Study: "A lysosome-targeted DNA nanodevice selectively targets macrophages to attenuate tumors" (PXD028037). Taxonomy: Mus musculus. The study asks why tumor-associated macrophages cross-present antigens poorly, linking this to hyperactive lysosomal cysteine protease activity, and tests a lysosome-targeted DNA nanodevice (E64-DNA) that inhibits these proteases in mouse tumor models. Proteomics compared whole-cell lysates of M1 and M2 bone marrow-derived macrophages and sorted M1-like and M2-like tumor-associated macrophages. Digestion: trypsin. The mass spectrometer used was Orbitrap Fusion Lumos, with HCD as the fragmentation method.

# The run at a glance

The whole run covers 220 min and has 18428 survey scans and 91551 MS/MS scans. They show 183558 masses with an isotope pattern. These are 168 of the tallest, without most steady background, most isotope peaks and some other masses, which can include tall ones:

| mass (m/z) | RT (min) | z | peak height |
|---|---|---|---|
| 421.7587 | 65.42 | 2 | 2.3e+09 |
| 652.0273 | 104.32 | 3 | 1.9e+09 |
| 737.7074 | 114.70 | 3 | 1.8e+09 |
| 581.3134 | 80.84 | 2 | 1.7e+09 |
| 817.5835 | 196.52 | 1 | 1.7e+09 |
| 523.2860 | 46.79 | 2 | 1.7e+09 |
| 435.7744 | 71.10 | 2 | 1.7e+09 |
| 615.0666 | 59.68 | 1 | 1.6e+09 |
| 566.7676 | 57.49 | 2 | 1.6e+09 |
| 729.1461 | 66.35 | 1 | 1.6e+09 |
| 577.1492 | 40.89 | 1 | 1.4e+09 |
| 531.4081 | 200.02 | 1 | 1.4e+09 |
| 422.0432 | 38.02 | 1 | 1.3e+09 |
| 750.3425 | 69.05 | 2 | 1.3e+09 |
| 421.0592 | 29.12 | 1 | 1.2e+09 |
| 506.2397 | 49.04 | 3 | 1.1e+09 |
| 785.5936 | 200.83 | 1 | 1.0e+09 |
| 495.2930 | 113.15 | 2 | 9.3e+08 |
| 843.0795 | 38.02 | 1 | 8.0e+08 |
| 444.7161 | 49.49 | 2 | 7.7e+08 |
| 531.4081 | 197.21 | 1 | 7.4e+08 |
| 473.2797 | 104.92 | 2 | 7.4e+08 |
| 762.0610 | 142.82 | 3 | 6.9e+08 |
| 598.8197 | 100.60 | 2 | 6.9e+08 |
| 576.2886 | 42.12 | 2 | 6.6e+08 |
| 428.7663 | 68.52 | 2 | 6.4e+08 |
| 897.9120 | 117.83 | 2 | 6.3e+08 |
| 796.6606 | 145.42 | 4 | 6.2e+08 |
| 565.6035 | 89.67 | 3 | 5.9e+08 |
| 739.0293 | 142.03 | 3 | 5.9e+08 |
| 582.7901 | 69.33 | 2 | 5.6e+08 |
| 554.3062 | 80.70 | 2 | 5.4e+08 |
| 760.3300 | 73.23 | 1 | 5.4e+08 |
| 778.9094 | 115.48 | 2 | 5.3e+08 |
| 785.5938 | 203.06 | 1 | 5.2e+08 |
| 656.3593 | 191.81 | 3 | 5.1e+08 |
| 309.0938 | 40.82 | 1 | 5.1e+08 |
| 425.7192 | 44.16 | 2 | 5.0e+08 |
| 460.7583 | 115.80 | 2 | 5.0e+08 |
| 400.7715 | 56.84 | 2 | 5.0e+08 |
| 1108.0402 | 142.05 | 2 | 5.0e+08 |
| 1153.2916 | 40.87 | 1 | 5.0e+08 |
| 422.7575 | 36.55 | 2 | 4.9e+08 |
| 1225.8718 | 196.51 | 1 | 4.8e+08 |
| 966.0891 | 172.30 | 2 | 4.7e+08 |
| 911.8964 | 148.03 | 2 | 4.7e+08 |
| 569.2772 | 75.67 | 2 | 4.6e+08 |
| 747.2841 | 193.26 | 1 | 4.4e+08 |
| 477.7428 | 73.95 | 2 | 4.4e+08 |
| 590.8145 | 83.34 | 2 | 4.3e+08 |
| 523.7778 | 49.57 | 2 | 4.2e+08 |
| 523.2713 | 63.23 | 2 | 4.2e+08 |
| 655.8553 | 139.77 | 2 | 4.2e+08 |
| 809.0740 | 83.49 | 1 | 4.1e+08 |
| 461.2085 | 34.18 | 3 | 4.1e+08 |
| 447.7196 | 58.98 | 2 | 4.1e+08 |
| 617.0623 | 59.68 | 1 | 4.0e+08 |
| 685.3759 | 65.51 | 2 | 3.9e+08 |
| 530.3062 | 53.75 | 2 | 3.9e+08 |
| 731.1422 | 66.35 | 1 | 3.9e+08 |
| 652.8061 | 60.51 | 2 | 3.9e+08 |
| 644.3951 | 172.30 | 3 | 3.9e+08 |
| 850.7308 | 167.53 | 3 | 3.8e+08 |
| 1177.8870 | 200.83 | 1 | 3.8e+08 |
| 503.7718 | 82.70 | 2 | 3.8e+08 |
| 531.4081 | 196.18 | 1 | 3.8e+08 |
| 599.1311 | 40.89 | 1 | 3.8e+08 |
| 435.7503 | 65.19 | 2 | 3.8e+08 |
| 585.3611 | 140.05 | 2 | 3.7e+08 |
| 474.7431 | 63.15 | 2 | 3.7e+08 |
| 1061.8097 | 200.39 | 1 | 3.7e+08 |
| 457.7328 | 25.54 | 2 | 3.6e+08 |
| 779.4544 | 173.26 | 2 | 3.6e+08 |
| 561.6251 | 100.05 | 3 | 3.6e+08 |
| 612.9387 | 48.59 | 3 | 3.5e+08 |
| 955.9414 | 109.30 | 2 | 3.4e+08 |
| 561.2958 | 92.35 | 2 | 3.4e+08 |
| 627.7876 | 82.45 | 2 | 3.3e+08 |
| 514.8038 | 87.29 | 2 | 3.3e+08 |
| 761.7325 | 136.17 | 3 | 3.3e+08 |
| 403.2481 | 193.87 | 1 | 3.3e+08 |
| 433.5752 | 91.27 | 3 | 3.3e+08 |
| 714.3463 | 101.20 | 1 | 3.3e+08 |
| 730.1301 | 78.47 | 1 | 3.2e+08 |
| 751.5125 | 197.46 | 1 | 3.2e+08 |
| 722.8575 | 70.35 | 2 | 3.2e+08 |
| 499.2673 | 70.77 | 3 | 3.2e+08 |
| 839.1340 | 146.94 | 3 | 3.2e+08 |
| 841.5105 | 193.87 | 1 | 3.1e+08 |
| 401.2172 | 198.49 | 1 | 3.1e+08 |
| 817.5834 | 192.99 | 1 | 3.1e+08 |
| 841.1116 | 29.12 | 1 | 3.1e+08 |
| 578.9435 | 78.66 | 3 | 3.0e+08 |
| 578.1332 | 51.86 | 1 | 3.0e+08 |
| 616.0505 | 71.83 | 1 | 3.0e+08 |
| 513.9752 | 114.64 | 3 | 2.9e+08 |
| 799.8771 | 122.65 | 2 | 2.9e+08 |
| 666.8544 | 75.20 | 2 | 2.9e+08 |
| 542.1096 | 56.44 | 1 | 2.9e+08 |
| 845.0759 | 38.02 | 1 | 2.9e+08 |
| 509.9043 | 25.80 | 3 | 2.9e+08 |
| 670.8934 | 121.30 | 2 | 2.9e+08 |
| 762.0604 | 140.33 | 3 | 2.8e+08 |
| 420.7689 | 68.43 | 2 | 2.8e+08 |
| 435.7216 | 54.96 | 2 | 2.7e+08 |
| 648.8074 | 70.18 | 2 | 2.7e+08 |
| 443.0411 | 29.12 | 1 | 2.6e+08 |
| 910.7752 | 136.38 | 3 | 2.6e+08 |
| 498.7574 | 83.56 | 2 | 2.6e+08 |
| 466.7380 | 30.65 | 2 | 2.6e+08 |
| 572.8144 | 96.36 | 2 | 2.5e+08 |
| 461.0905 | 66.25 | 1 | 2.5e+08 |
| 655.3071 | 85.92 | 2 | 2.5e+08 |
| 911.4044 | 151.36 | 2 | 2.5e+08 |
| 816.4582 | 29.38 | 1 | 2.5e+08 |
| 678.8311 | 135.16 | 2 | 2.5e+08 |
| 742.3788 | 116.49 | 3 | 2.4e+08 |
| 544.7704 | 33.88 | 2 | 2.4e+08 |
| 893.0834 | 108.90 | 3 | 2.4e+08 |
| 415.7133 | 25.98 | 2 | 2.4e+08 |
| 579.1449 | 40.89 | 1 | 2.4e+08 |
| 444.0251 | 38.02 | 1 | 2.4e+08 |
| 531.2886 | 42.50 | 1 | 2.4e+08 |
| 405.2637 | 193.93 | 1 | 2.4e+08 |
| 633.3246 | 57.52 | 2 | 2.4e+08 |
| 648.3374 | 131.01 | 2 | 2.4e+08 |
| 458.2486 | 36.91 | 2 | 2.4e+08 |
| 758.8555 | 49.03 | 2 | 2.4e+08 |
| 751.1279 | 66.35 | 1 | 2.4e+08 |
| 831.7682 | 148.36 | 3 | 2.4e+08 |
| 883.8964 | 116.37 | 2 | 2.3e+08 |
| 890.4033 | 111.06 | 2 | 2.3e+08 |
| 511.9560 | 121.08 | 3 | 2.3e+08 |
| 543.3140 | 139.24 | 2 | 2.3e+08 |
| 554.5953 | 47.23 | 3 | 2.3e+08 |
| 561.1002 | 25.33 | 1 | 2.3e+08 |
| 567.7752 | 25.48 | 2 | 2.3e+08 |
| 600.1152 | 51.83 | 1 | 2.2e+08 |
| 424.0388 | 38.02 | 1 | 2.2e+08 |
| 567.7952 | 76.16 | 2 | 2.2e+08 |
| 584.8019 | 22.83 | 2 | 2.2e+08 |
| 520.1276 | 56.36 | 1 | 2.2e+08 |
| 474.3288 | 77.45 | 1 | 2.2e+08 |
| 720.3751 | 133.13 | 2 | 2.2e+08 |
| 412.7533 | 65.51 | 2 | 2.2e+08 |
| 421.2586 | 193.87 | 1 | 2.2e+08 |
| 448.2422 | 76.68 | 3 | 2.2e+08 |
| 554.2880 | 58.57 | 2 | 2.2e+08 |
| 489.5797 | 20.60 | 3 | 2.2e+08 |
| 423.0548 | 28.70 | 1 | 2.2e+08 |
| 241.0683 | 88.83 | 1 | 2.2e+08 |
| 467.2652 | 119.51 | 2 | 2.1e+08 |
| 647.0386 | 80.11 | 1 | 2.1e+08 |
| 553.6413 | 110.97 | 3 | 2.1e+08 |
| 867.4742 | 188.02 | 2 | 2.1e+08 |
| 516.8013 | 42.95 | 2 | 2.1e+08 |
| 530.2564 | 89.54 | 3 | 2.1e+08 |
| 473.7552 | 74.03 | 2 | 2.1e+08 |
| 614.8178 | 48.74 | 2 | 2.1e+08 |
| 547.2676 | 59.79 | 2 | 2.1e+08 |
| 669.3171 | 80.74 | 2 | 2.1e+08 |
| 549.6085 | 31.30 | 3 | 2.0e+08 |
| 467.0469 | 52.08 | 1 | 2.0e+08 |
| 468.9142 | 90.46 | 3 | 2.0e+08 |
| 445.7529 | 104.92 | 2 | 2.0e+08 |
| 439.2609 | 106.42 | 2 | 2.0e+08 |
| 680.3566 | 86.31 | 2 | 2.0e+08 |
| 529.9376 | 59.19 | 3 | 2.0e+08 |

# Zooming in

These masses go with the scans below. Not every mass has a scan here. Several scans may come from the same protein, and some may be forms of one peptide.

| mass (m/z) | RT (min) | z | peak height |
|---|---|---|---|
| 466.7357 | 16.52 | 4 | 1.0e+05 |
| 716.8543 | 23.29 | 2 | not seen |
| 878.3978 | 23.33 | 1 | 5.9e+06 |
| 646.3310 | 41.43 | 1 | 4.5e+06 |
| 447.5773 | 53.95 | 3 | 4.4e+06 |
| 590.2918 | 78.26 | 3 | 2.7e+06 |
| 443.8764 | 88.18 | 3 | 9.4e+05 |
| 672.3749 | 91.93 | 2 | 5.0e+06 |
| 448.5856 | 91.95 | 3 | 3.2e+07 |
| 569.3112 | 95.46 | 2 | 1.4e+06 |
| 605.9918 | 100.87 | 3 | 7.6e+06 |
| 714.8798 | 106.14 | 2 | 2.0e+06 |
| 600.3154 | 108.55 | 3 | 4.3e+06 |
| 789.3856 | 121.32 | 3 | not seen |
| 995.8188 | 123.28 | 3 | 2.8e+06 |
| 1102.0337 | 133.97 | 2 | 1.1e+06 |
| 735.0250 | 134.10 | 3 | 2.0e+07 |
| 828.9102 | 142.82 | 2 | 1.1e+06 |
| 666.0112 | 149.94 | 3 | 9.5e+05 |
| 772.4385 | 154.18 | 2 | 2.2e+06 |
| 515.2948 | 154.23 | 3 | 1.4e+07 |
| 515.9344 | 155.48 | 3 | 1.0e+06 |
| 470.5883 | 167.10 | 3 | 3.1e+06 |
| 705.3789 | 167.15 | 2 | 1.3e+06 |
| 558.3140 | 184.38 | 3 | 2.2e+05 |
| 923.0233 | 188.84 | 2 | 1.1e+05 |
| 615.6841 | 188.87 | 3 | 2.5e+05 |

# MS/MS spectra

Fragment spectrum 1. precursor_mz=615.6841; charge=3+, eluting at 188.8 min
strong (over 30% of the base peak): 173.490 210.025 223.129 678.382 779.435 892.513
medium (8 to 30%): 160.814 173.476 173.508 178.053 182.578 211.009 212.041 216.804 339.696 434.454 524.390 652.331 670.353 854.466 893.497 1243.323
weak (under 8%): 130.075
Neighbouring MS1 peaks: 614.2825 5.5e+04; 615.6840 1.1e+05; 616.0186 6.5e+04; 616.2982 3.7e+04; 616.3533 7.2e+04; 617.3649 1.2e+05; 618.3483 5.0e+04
Fragment ions: 678.382: y6, 339.696: y6^2+, 779.435: y7, 892.513: y8, 670.353: b6, 854.466: b8, 652.331: b6-H2O
Proposed peptide: EAVQELLAVLTPFTSVK (confidence 90%)

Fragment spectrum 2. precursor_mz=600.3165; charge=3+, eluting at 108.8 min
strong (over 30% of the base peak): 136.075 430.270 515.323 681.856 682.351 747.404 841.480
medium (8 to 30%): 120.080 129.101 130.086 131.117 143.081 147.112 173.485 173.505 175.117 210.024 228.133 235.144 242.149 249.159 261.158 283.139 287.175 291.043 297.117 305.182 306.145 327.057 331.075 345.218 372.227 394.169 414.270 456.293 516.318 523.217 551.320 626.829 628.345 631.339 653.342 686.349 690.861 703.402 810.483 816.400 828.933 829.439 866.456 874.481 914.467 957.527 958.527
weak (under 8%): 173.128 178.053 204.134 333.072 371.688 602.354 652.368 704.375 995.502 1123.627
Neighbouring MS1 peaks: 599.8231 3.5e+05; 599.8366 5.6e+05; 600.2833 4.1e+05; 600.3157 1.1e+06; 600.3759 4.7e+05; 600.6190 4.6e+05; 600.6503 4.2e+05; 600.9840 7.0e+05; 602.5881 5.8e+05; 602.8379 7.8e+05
Fragment ions: 175.117: y1, 516.318: y4, 631.339: y5, 841.480: y7, 1123.627: y10, 626.829: y11^2+, 690.861: y12^2+, 747.404: y13^2+, 828.933: y14^2+, 143.081: b2, 306.145: b3, 681.856: y12-H2O^2+, 682.351: y12-NH3^2+, 283.139: int N[Ammonia-loss]GK, 136.075: immonium Y, 829.439: y14^2+ isotope
Proposed peptide: AAYLQEN[Ammonia-loss]GKPLDEVLR (confidence 70%)

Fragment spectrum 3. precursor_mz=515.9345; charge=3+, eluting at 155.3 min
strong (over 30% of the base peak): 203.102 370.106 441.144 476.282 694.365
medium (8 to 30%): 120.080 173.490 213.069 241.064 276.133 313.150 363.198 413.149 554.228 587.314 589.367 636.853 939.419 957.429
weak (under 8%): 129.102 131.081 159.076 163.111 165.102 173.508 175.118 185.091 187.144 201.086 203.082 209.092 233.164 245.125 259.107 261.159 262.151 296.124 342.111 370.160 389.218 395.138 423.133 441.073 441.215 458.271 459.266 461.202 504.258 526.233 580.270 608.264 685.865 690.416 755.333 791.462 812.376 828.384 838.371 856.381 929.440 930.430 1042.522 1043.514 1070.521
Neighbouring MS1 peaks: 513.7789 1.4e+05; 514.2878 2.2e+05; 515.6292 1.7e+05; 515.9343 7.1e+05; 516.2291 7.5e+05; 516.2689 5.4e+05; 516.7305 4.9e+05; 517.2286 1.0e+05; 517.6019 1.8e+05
Fragment ions: no ion series assigned
Proposed peptide: no reliable match

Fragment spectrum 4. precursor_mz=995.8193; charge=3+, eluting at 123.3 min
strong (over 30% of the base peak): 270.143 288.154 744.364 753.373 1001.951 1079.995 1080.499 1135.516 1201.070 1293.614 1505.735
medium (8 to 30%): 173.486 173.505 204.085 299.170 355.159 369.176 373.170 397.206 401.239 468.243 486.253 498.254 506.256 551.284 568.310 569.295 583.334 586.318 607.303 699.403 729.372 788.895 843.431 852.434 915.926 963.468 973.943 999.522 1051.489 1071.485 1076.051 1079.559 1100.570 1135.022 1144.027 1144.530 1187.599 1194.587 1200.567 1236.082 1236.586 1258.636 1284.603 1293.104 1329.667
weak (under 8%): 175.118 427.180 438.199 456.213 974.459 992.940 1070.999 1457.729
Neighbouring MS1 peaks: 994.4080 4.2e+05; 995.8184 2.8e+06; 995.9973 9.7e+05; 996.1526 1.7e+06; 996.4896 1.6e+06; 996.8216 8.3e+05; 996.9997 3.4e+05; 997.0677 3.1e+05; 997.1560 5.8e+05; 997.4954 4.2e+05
Fragment ions: 175.118: y1, 506.256: y4, 607.303: y5, 744.364: y6, 843.431: y7, 999.522: y9, 1100.570: y10, 1187.599: y11, 1258.636: y12, 1329.667: y13, 1457.729: y15, 729.372: y15^2+, 915.926: y18^2+, 1001.951: y20^2+, 1051.489: y21^2+, 1079.995: y22^2+, 1144.027: y23^2+, 1200.567: y24^2+, 1236.082: y25^2+, 1293.104: y26^2+, 288.154: b3, 401.239: b4, 586.318: b6, 699.403: b7, 992.940: y20-H2O^2+, 1070.999: y22-H2O^2+, 1071.485: y22-NH3^2+, 1135.022: y23-H2O^2+, 1135.516: y23-NH3^2+, 1284.603: y26-NH3^2+, 270.143: b3-H2O, 498.254: b5-NH3, 568.310: b6-H2O, 569.295: b6-NH3, 299.170: int INA, 1080.499: y22^2+ isotope, 1144.530: y23^2+ isotope, 1201.070: y24^2+ isotope, 1236.586: y25^2+ isotope, 1293.614: y26^2+ isotope
Proposed peptide: SSLINALQGVGDDEEGAAASTGVVHTTTER (confidence 99%)
Probably co-isolated: VDISAPDVDVQGPDWHLK, charge 2, m/z 996.00; its peaks: 486.253: b5, 583.334: y4, 852.434: y7, 1079.559: y9, 1194.587: y10, 1505.735: y13

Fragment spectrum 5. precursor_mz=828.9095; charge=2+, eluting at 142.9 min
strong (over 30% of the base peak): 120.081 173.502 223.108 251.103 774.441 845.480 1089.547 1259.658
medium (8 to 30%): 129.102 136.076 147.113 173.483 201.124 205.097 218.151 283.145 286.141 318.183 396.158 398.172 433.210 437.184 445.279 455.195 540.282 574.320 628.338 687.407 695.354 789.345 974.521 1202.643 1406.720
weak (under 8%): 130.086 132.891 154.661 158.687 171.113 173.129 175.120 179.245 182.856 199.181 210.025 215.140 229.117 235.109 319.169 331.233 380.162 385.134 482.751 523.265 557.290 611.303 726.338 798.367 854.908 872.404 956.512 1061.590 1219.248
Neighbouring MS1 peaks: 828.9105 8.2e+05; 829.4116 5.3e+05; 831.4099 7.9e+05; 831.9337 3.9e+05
Fragment ions: 147.113: y1, 218.151: y2, 331.233: y3, 445.279: y4, 574.320: y5, 687.407: y6, 774.441: y7, 845.480: y8, 974.521: y9, 1089.547: y10, 1202.643: y11, 1259.658: y12, 1406.720: y13, 251.103: b2, 398.172: b3, 455.195: b4, 129.102: y1-H2O, 130.086: y1-NH3, 201.124: y2-NH3, 557.290: y5-NH3, 956.512: y9-H2O, 695.354: y13-NH3^2+, 380.162: b3-H2O, 437.184: b4-H2O, 223.108: a2, 171.113: int GL, 205.097: int FG, 229.117: int LD, 286.141: int GLD, 318.183: int FGL, 433.210: int FGLD, 120.081: immonium F, 136.076: immonium Y
Proposed peptide: SYFGLDEASLENIAK (confidence 99%)

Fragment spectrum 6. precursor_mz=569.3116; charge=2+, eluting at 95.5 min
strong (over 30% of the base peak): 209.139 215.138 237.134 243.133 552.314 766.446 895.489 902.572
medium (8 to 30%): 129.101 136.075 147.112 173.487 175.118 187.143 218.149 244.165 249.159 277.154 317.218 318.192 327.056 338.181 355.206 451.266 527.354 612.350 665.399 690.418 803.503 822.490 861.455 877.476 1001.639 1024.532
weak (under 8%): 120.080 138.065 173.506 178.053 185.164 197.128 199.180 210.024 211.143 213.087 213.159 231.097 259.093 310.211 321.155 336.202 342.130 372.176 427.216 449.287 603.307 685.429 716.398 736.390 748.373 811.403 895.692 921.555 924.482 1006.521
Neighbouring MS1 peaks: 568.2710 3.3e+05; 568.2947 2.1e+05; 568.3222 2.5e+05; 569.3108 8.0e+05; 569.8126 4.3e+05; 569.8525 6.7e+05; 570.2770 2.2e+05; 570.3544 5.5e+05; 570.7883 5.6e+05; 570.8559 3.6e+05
Fragment ions: 175.118: y1, 338.181: y2, 451.266: y3, 552.314: y4, 665.399: y5, 766.446: y6, 895.489: y7, 1024.532: y8, 243.133: b2, 372.176: b3, 321.155: y2-NH3, 877.476: y7-H2O, 1006.521: y8-H2O, 215.138: a2, 213.087: int ET-H2O, 231.097: int ET, 249.159: int LY-CO, 259.093: int EE, 277.154: int LY, 136.075: immonium Y
Proposed peptide: LEETLTLYR (confidence 99%)
Probably co-isolated: HVVLYPLVAK, charge 2, m/z 569.85; its peaks: 147.112: y1, 218.149: y2, 237.134: b2, 317.218: y3, 336.202: b3, 449.287: b4, 527.354: y5, 612.350: b5, 690.418: y6, 803.503: y7, 822.490: b7, 902.572: y8, 921.555: b8, 1001.639: y9

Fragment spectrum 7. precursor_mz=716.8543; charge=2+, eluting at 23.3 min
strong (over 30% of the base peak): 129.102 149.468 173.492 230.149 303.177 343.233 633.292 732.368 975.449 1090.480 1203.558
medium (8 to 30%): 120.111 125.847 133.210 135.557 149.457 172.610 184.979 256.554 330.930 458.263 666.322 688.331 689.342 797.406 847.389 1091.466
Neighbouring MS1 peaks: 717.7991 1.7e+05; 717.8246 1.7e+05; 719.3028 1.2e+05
Fragment ions: 303.177: y2, 633.292: y5, 732.368: y6, 847.389: y7, 975.449: y8, 1090.480: y9, 1203.558: y10, 230.149: b2, 343.233: b3, 458.263: b4
Proposed peptide: TKIDQDVSNEQR (confidence 99%)

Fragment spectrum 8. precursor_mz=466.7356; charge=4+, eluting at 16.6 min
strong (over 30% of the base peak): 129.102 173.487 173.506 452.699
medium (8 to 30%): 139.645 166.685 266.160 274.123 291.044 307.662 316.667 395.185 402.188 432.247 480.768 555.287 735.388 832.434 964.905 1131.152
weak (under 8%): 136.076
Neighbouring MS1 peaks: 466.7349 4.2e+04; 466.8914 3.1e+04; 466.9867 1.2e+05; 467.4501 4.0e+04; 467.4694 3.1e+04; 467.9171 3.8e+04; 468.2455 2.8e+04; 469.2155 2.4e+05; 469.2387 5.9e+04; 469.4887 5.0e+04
Fragment ions: 735.388: y6, 432.247: y7^2+, 480.768: y8^2+, 274.123: b6^2+, 395.185: b8^2+, 452.699: b9^2+, 129.102: y1-H2O, 266.160: y2-H2O
Proposed peptide: HGAHGSLEDPKNVTHHK (confidence 90%)

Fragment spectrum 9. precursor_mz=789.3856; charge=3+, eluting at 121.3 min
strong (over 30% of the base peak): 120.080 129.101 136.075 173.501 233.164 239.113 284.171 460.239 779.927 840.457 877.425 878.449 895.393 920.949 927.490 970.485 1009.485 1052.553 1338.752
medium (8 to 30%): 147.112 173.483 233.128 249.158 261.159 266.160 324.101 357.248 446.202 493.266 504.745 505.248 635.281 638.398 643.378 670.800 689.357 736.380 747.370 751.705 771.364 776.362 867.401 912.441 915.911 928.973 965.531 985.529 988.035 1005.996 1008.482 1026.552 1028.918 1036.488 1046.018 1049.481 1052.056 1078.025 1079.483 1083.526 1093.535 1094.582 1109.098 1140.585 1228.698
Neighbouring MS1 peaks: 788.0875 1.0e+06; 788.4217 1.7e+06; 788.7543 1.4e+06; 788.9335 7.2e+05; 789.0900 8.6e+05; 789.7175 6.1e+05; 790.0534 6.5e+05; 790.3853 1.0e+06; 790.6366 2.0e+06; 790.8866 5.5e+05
Fragment ions: no ion series assigned
Proposed peptide: no peptide assigned

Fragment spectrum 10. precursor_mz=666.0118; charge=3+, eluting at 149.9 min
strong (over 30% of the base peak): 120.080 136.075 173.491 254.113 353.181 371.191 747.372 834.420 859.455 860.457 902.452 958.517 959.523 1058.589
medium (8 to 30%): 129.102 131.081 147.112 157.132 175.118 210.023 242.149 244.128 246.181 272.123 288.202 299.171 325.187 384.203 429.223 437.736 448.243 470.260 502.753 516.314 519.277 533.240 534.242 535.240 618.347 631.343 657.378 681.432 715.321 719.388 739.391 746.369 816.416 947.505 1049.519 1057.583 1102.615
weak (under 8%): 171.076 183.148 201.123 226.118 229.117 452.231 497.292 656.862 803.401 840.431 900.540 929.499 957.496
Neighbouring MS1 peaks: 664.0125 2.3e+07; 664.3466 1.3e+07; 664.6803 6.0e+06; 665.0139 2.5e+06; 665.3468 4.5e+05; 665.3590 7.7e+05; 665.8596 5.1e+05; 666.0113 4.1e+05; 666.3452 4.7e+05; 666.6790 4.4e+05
Fragment ions: 147.112: y1, 246.181: y2, 448.243: y4, 519.277: y5, 618.347: y6, 719.388: y7, 834.420: y8, 947.505: y9, 384.203: b3, 497.292: b4, 739.391: b6, 902.452: b7, 1049.519: b8, 129.102: y1-H2O, 816.416: y8-H2O, 929.499: y9-H2O, 120.080: immonium F, 136.075: immonium Y
Proposed peptide: VFHLQNYFIDTVASDVK (confidence 99%)

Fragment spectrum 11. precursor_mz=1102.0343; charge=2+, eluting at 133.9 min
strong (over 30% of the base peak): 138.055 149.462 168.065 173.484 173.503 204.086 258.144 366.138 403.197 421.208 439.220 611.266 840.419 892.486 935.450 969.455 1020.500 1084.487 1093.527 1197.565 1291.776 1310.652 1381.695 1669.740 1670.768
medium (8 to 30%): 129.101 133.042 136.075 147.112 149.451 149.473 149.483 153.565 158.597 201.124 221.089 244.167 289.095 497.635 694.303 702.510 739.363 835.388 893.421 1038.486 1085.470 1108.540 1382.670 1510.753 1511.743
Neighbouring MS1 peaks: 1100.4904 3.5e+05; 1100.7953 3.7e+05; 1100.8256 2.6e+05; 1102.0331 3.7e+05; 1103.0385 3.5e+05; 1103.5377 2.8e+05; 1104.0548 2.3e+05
Fragment ions: 147.112: y1, 439.220: y3, 611.266: y5, 739.363: y6, 840.419: y7, 969.455: y8, 1084.487: y9, 1197.565: y10, 1310.652: y11, 1381.695: y12, 835.388: y14^2+, 935.450: y16^2+, 1020.500: y18^2+, 221.089: b2, 421.208: b4, 893.421: b8, 129.101: y1-H2O, 258.144: y2-H2O, 403.197: b4-H2O, 1093.527: p-NH3^2+, 201.124: int IS, 289.095: int C[Carbamidomethyl]Q, 133.042: immonium C(cam), 136.075: immonium Y
Proposed peptide: YGISLC[Carbamidomethyl]QAILDETKGDYEK (confidence 99%)

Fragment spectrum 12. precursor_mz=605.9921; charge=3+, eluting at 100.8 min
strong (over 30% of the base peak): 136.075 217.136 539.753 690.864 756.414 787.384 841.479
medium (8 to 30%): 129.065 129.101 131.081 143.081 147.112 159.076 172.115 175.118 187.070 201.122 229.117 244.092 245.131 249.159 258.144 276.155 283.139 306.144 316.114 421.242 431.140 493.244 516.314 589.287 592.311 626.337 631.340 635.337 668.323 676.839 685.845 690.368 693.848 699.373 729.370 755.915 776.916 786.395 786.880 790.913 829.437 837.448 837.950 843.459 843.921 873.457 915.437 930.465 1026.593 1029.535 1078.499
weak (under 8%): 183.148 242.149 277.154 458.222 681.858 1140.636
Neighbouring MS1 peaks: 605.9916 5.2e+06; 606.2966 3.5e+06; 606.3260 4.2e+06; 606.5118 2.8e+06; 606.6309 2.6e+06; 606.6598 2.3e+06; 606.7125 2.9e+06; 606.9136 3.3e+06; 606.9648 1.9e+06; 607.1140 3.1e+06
Fragment ions: 175.118: y1, 516.314: y4, 631.340: y5, 841.479: y7, 421.242: y7^2+, 1026.593: y9, 1140.636: y10, 635.337: y11^2+, 699.373: y12^2+, 755.915: y13^2+, 837.448: y14^2+, 143.081: b2, 306.144: b3, 626.337: y11-H2O^2+, 690.368: y12-H2O^2+, 690.864: y12-NH3^2+, 136.075: immonium Y, 756.414: y13^2+ isotope, 837.950: y14^2+ isotope
Proposed peptide: AAYLQENGKPLDEVLR (confidence 99%)

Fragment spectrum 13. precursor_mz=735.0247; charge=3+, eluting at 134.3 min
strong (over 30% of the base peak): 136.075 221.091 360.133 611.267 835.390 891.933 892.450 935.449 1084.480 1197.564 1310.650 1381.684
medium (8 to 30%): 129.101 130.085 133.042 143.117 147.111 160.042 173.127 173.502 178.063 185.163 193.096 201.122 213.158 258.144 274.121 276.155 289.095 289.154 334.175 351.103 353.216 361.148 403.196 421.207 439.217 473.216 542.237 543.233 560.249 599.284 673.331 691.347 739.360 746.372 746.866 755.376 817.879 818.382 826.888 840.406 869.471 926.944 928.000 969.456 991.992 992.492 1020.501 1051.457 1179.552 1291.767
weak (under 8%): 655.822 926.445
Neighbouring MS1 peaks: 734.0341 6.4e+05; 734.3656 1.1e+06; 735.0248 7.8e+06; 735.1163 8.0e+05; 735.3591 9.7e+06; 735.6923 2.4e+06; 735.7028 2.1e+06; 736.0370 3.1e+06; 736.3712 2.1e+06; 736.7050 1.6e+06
The same neutral mass as scan 11, in a different charge state and at about the same time. Recurring here: scan 11's y8, y9, y10, y11, y12, y14^2+, y16^2+ and y18^2+.
Fragment ions: 147.111: y1, 276.155: y2, 439.217: y3, 611.267: y5, 739.360: y6, 840.406: y7, 969.456: y8, 1084.480: y9, 1197.564: y10, 599.284: y10^2+, 1310.650: y11, 655.822: y11^2+, 1381.684: y12, 691.347: y12^2+, 755.376: y13^2+, 835.390: y14^2+, 891.933: y15^2+, 935.449: y16^2+, 991.992: y17^2+, 1020.501: y18^2+, 221.091: b2, 334.175: b3, 421.207: b4, 129.101: y1-H2O, 130.085: y1-NH3, 258.144: y2-H2O, 1179.552: y10-H2O, 746.372: y13-H2O^2+, 746.866: y13-NH3^2+, 826.888: y14-NH3^2+, 926.445: y16-H2O^2+, 926.944: y16-NH3^2+, 403.196: b4-H2O, 193.096: a2, 173.127: int IS-CO, 201.122: int IS, 274.121: int LC[Carbamidomethyl], 289.095: int C[Carbamidomethyl]Q, 360.133: int C[Carbamidomethyl]QA, 473.216: int LC[Carbamidomethyl]QA, 133.042: immonium C(cam), 136.075: immonium Y, 992.492: y17^2+ isotope
Proposed peptide: YGISLC[Carbamidomethyl]QAILDETKGDYEK (confidence 99%)

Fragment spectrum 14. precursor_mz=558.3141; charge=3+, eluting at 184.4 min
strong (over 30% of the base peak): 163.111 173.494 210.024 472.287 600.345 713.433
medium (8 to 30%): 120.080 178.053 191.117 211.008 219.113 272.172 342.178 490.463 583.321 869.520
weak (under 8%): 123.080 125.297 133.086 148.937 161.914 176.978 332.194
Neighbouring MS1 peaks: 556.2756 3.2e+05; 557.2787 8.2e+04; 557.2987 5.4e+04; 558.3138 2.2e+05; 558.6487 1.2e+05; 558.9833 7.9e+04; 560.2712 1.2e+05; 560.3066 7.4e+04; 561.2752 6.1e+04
Fragment ions: 272.172: y2, 472.287: y4, 600.345: y5, 713.433: y6, 869.520: y8, 219.113: b2, 332.194: b3, 583.321: y5-NH3, 191.117: a2, 120.080: immonium F
Proposed peptide: AFLEELTGVLQSLPR (confidence 99%)

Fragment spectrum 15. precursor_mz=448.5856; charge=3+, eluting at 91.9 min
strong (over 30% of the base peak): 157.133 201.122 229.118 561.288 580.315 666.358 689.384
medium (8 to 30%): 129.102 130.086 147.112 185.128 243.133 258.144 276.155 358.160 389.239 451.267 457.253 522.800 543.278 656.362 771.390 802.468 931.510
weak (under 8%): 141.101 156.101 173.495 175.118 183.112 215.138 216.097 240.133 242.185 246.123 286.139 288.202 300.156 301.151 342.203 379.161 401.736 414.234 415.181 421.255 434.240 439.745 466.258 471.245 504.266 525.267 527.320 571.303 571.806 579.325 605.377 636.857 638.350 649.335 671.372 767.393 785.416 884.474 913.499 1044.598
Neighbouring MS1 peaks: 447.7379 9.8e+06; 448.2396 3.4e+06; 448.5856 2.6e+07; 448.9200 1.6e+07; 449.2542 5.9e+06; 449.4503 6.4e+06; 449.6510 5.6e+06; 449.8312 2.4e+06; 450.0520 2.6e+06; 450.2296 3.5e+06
Fragment ions: 147.112: y1, 276.155: y2, 389.239: y3, 504.266: y4, 561.288: y5, 689.384: y6, 802.468: y7, 401.736: y7^2+, 931.510: y8, 466.258: y8^2+, 1044.598: y9, 522.800: y9^2+, 580.315: y10^2+, 636.857: y11^2+, 185.128: b2, 300.156: b3, 129.102: y1-H2O, 130.086: y1-NH3, 258.144: y2-H2O, 543.278: y5-H2O, 671.372: y6-H2O, 913.499: y8-H2O, 457.253: y8-H2O^2+, 571.303: y10-H2O^2+, 571.806: y10-NH3^2+, 157.133: a2, 201.122: int LD-CO, 215.138: int LE-CO, 229.118: int LD, 242.185: int LK, 243.133: int LE, 286.139: int GDI, 301.151: int KGD, 342.203: int LDL, 358.160: int DLE, 414.234: int LKGD, 415.181: int GDIE, 471.245: int LDLE
Proposed peptide: ALDLELKGDIEK (confidence 99%)

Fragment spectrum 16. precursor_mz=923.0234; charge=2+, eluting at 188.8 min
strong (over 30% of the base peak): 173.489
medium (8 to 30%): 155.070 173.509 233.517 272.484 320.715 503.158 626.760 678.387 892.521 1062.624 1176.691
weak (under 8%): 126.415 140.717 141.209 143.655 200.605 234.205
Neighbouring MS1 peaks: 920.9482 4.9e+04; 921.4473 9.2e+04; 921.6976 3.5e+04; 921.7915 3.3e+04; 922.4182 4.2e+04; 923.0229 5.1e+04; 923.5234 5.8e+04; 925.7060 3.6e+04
Fragment ions: 678.387: y6, 892.521: y8, 1062.624: y10
Proposed peptide: EAVQELLAVLTPFTSVK (confidence 60%)

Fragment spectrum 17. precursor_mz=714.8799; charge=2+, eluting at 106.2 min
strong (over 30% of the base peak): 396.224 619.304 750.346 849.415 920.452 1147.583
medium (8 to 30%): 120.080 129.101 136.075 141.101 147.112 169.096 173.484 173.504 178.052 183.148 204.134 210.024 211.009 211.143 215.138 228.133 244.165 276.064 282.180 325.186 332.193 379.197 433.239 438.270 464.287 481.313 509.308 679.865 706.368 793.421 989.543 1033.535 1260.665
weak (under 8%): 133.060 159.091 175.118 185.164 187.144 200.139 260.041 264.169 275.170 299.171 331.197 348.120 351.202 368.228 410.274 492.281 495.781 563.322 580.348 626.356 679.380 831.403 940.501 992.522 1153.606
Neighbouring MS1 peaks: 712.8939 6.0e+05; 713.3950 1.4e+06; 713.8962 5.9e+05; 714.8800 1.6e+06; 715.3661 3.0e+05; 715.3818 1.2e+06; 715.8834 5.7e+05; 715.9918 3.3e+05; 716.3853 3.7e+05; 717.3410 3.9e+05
Fragment ions: 147.112: y1, 204.134: y2, 275.170: y3, 332.193: y4, 433.239: y5, 619.304: y7, 750.346: y8, 849.415: y9, 920.452: y10, 1033.535: y11, 1147.583: y12, 1260.665: y13, 169.096: b2, 282.180: b3, 396.224: b4, 509.308: b5, 580.348: b6, 129.101: y1-H2O, 831.403: y9-H2O, 264.169: b3-H2O, 379.197: b4-NH3, 492.281: b5-NH3, 563.322: b6-NH3, 793.421: b8-NH3, 141.101: a2, 368.228: a4, 481.313: a5, 706.368: p-NH3^2+, 183.148: int PL-CO, 200.139: int LN-CO, 211.143: int PL, 228.133: int LN, 299.171: int NIA, 325.186: int PLN, 438.270: int PLNI
Proposed peptide: APLNIAVMGETGAGK (confidence 99%)

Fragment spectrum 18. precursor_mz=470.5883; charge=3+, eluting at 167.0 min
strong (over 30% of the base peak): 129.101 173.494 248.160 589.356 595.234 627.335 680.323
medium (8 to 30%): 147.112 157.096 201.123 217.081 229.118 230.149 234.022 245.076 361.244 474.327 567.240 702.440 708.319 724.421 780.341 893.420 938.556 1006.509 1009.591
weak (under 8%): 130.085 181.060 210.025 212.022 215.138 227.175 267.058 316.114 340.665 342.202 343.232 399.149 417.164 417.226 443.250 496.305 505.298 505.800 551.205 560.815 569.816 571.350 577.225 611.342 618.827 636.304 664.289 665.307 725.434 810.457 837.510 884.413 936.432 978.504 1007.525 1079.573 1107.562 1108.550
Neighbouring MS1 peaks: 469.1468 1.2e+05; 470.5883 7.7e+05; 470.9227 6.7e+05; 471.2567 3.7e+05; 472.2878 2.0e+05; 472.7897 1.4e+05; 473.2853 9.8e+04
Fragment ions: 147.112: y1, 248.160: y2, 361.244: y3, 474.327: y4, 611.342: y5, 724.421: y6, 837.510: y7, 938.556: y8, 1009.591: y9, 505.298: y9^2+, 569.816: y10^2+, 627.335: y11^2+, 157.096: b2, 936.432: b9, 130.085: y1-NH3, 230.149: y2-H2O, 343.232: y3-H2O, 560.815: y10-H2O^2+, 618.827: y11-NH3^2+, 129.101: a2, 215.138: int TI, 217.081: int DE-CO, 227.175: int II, 245.076: int DE, 316.114: int DEA, 417.164: int DEAT, 505.800: y9^2+ isotope
Proposed peptide: GVDEATIIDILTK and a sodium ion in place of a proton (+21.982 Da), position not fixed by the fragments (confidence 90%)

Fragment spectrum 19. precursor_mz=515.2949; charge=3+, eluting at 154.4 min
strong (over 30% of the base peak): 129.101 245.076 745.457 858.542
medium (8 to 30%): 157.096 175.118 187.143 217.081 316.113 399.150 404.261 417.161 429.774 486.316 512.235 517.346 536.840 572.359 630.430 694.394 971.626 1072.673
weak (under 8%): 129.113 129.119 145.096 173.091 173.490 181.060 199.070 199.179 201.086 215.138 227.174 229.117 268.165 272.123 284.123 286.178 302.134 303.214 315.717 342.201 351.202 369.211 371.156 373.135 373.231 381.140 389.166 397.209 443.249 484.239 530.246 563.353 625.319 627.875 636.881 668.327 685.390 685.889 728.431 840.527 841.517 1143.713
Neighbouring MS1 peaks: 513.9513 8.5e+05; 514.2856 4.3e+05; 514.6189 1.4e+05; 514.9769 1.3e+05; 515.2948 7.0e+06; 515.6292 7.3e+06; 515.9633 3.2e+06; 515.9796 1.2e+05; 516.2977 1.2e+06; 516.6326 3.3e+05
Against scan 18, this peptide measures about 134.12 Da heavier. Shared peaks include that scan's b2. Shifted by that mass: scan 18's y5 to 745.457 (y6 here), y6 to 858.542 (y7 here), y7 to 971.626 (y8 here), y8 to 1072.673 (y9 here), y9 to 1143.713 (y10 here).
Fragment ions: 175.118: y1, 303.214: y2, 404.261: y3, 517.346: y4, 630.430: y5, 315.717: y5^2+, 745.457: y6, 373.231: y6^2+, 858.542: y7, 429.774: y7^2+, 971.626: y8, 486.316: y8^2+, 1072.673: y9, 536.840: y9^2+, 1143.713: y10, 572.359: y10^2+, 636.881: y11^2+, 694.394: y12^2+, 157.096: b2, 272.123: b3, 728.431: y6-NH3, 840.527: y7-H2O, 841.517: y7-NH3, 563.353: y10-H2O^2+, 627.875: y11-H2O^2+, 668.327: b7-H2O, 129.101: a2, 145.096: int AT-CO, 173.091: int AT, 187.143: int TI-CO, 199.179: int II-CO, 201.086: int EA, 215.138: int TI, 217.081: int DE-CO, 227.174: int II, 229.117: int ID, 245.076: int DE, 268.165: int ATI-H2O, 284.123: int EAT-H2O, 286.178: int ATI, 302.134: int EAT, 316.113: int DEA, 342.201: int IID, 417.161: int DEAT, 443.249: int TIID, 129.113: immonium R
Proposed peptide: GVDEATIIDILTKR (confidence 99%)

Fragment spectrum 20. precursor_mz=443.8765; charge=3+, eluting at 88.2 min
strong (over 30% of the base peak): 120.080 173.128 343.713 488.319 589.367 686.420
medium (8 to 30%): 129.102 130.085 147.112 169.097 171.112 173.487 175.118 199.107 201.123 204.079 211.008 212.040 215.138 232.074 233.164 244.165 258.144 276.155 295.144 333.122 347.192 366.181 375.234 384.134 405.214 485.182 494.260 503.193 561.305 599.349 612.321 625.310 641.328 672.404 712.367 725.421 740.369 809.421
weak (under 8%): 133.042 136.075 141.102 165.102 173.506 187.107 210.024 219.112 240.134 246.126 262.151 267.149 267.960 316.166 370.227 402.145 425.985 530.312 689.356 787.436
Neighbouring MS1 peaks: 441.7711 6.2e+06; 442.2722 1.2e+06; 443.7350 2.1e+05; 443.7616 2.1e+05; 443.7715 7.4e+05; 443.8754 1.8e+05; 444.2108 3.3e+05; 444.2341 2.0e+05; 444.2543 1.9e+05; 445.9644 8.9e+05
Fragment ions: 147.112: y1, 276.155: y2, 347.192: y3, 494.260: y4, 641.328: y5, 712.367: y6, 809.421: y7, 405.214: y7^2+, 232.074: b2, 333.122: b3, 129.102: y1-H2O, 130.085: y1-NH3, 258.144: y2-H2O, 402.145: b4-H2O, 503.193: b5-H2O, 133.042: a1, 204.079: a2, 316.166: int PAF, 366.181: int AFF, 120.080: immonium F
Proposed peptide: C[Carbamidomethyl]ATSTPAFFAEK (confidence 99%)
Probably co-isolated: SIPTLISR, charge 2, m/z 443.77; its peaks: 175.118: y1, 201.123: b2, 262.151: y2, 375.234: y3, 488.319: y4, 589.367: y5, 686.420: y6

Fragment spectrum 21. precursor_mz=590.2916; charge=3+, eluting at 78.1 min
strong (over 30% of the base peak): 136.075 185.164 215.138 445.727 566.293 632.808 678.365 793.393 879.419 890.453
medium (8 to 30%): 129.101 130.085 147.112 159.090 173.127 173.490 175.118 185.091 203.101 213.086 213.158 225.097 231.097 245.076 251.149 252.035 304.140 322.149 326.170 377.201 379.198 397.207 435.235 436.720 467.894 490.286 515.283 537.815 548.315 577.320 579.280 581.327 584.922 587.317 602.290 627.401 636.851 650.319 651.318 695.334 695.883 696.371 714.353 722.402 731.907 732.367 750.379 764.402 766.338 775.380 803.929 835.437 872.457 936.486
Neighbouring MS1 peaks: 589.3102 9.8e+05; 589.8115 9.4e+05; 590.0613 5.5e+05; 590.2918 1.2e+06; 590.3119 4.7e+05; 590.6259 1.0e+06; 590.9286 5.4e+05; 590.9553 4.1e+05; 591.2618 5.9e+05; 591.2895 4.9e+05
Fragment ions: 147.112: y1, 377.201: y3, 490.286: y4, 577.320: y5, 678.365: y6, 793.393: y7, 397.207: y7^2+, 890.453: y8, 445.727: y8^2+, 185.091: b2, 322.149: b3, 435.235: b4, 548.315: b5, 750.379: b7, 879.419: b8, 129.101: y1-H2O, 130.085: y1-NH3, 775.380: y7-H2O, 436.720: y8-H2O^2+, 304.140: b3-H2O, 732.367: b7-H2O, 203.101: int TE-CO, 213.086: int PD, 215.138: int LT, 231.097: int TE, 245.076: int DE, 251.149: int HL
Proposed peptide: SPHLLSDEPDTSLTEK (confidence 99%)

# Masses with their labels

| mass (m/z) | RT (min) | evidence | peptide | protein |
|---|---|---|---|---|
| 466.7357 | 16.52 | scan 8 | HGAHGSLEDPKNVTHHK | Ubac1 |
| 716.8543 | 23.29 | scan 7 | TKIDQDVSNEQR | RIKEN cDNA 9930111J21 gene 1 (Q5SVP0) |
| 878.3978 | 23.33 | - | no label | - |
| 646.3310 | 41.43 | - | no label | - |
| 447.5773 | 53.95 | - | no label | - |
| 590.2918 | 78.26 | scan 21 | SPHLLSDEPDTSLTEK | RIKEN cDNA 9930111J21 gene 1 (Q5SVP0) |
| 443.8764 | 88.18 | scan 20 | C[Carbamidomethyl]ATSTPAFFAEK | Anxa1 |
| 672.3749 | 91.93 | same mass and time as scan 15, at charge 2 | ALDLELKGDIEK | Anxa1 |
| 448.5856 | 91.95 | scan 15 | ALDLELKGDIEK | Anxa1 |
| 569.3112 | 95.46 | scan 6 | LEETLTLYR | RIKEN cDNA 9930111J21 gene 1 (Q5SVP0) |
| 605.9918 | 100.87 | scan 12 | AAYLQENGKPLDEVLR | Anxa1 |
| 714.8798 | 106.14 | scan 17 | APLNIAVMGETGAGK | RIKEN cDNA 9930111J21 gene 1 (Q5SVP0) |
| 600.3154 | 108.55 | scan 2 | AAYLQEN[Ammonia-loss]GKPLDEVLR (uncertain) | Anxa1, if the peptide is right |
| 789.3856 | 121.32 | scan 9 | no label | - |
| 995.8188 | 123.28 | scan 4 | SSLINALQGVGDDEEGAAASTGVVHTTTER | RIKEN cDNA 9930111J21 gene 1 (Q5SVP0) |
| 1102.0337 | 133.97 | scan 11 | YGISLC[Carbamidomethyl]QAILDETKGDYEK | Anxa1 |
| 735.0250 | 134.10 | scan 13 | YGISLC[Carbamidomethyl]QAILDETKGDYEK | Anxa1 |
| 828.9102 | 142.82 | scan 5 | SYFGLDEASLENIAK | RIKEN cDNA 9930111J21 gene 1 (Q5SVP0) |
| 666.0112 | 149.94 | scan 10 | VFHLQNYFIDTVASDVK | RIKEN cDNA 9930111J21 gene 1 (Q5SVP0) |
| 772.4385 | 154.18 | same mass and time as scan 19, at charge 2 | GVDEATIIDILTKR | Anxa1 |
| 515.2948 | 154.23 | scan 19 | GVDEATIIDILTKR | Anxa1 |
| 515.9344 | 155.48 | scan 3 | no label | - |
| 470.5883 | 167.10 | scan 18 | GVDEATIIDILTK and a sodium ion in place of a proton (+21.982 Da), position not fixed by the fragments | Anxa1 |
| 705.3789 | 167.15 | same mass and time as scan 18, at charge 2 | GVDEATIIDILTK with a sodium ion in place of a proton (+21.982 Da); the site is not settled | Anxa1 |
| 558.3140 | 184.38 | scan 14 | AFLEELTGVLQSLPR | Stk11ip |
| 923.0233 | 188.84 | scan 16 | EAVQELLAVLTPFTSVK (uncertain) | Stk11ip, if the peptide is right |
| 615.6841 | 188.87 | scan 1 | EAVQELLAVLTPFTSVK | Stk11ip |

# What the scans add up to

- Scans 1 and 14: 2 peptides of Serine/threonine-protein kinase 11-interacting protein (Stk11ip, Q3TAA7). These scans cover residues 629-645 and 883-897 of its 1072 residues. Scan 16 may belong here too.
- Scans 4, 5, 6, 7, 10, 17 and 21: 7 peptides of RIKEN cDNA 9930111J21 gene 1 (9930111J21Rik1, Q5SVP0). These scans cover residues 69-113, 348-363, 376-392, 595-606 and 720-743 of its 844 residues.
- Scans 11, 12, 13, 15, 18, 19 and 20: 6 peptides of Annexin A1 (Anxa1, P10107). These scans cover residues 59-72, 82-97, 251-262, 270-281 and 319-337 of its 346 residues. Scan 2 may belong here too.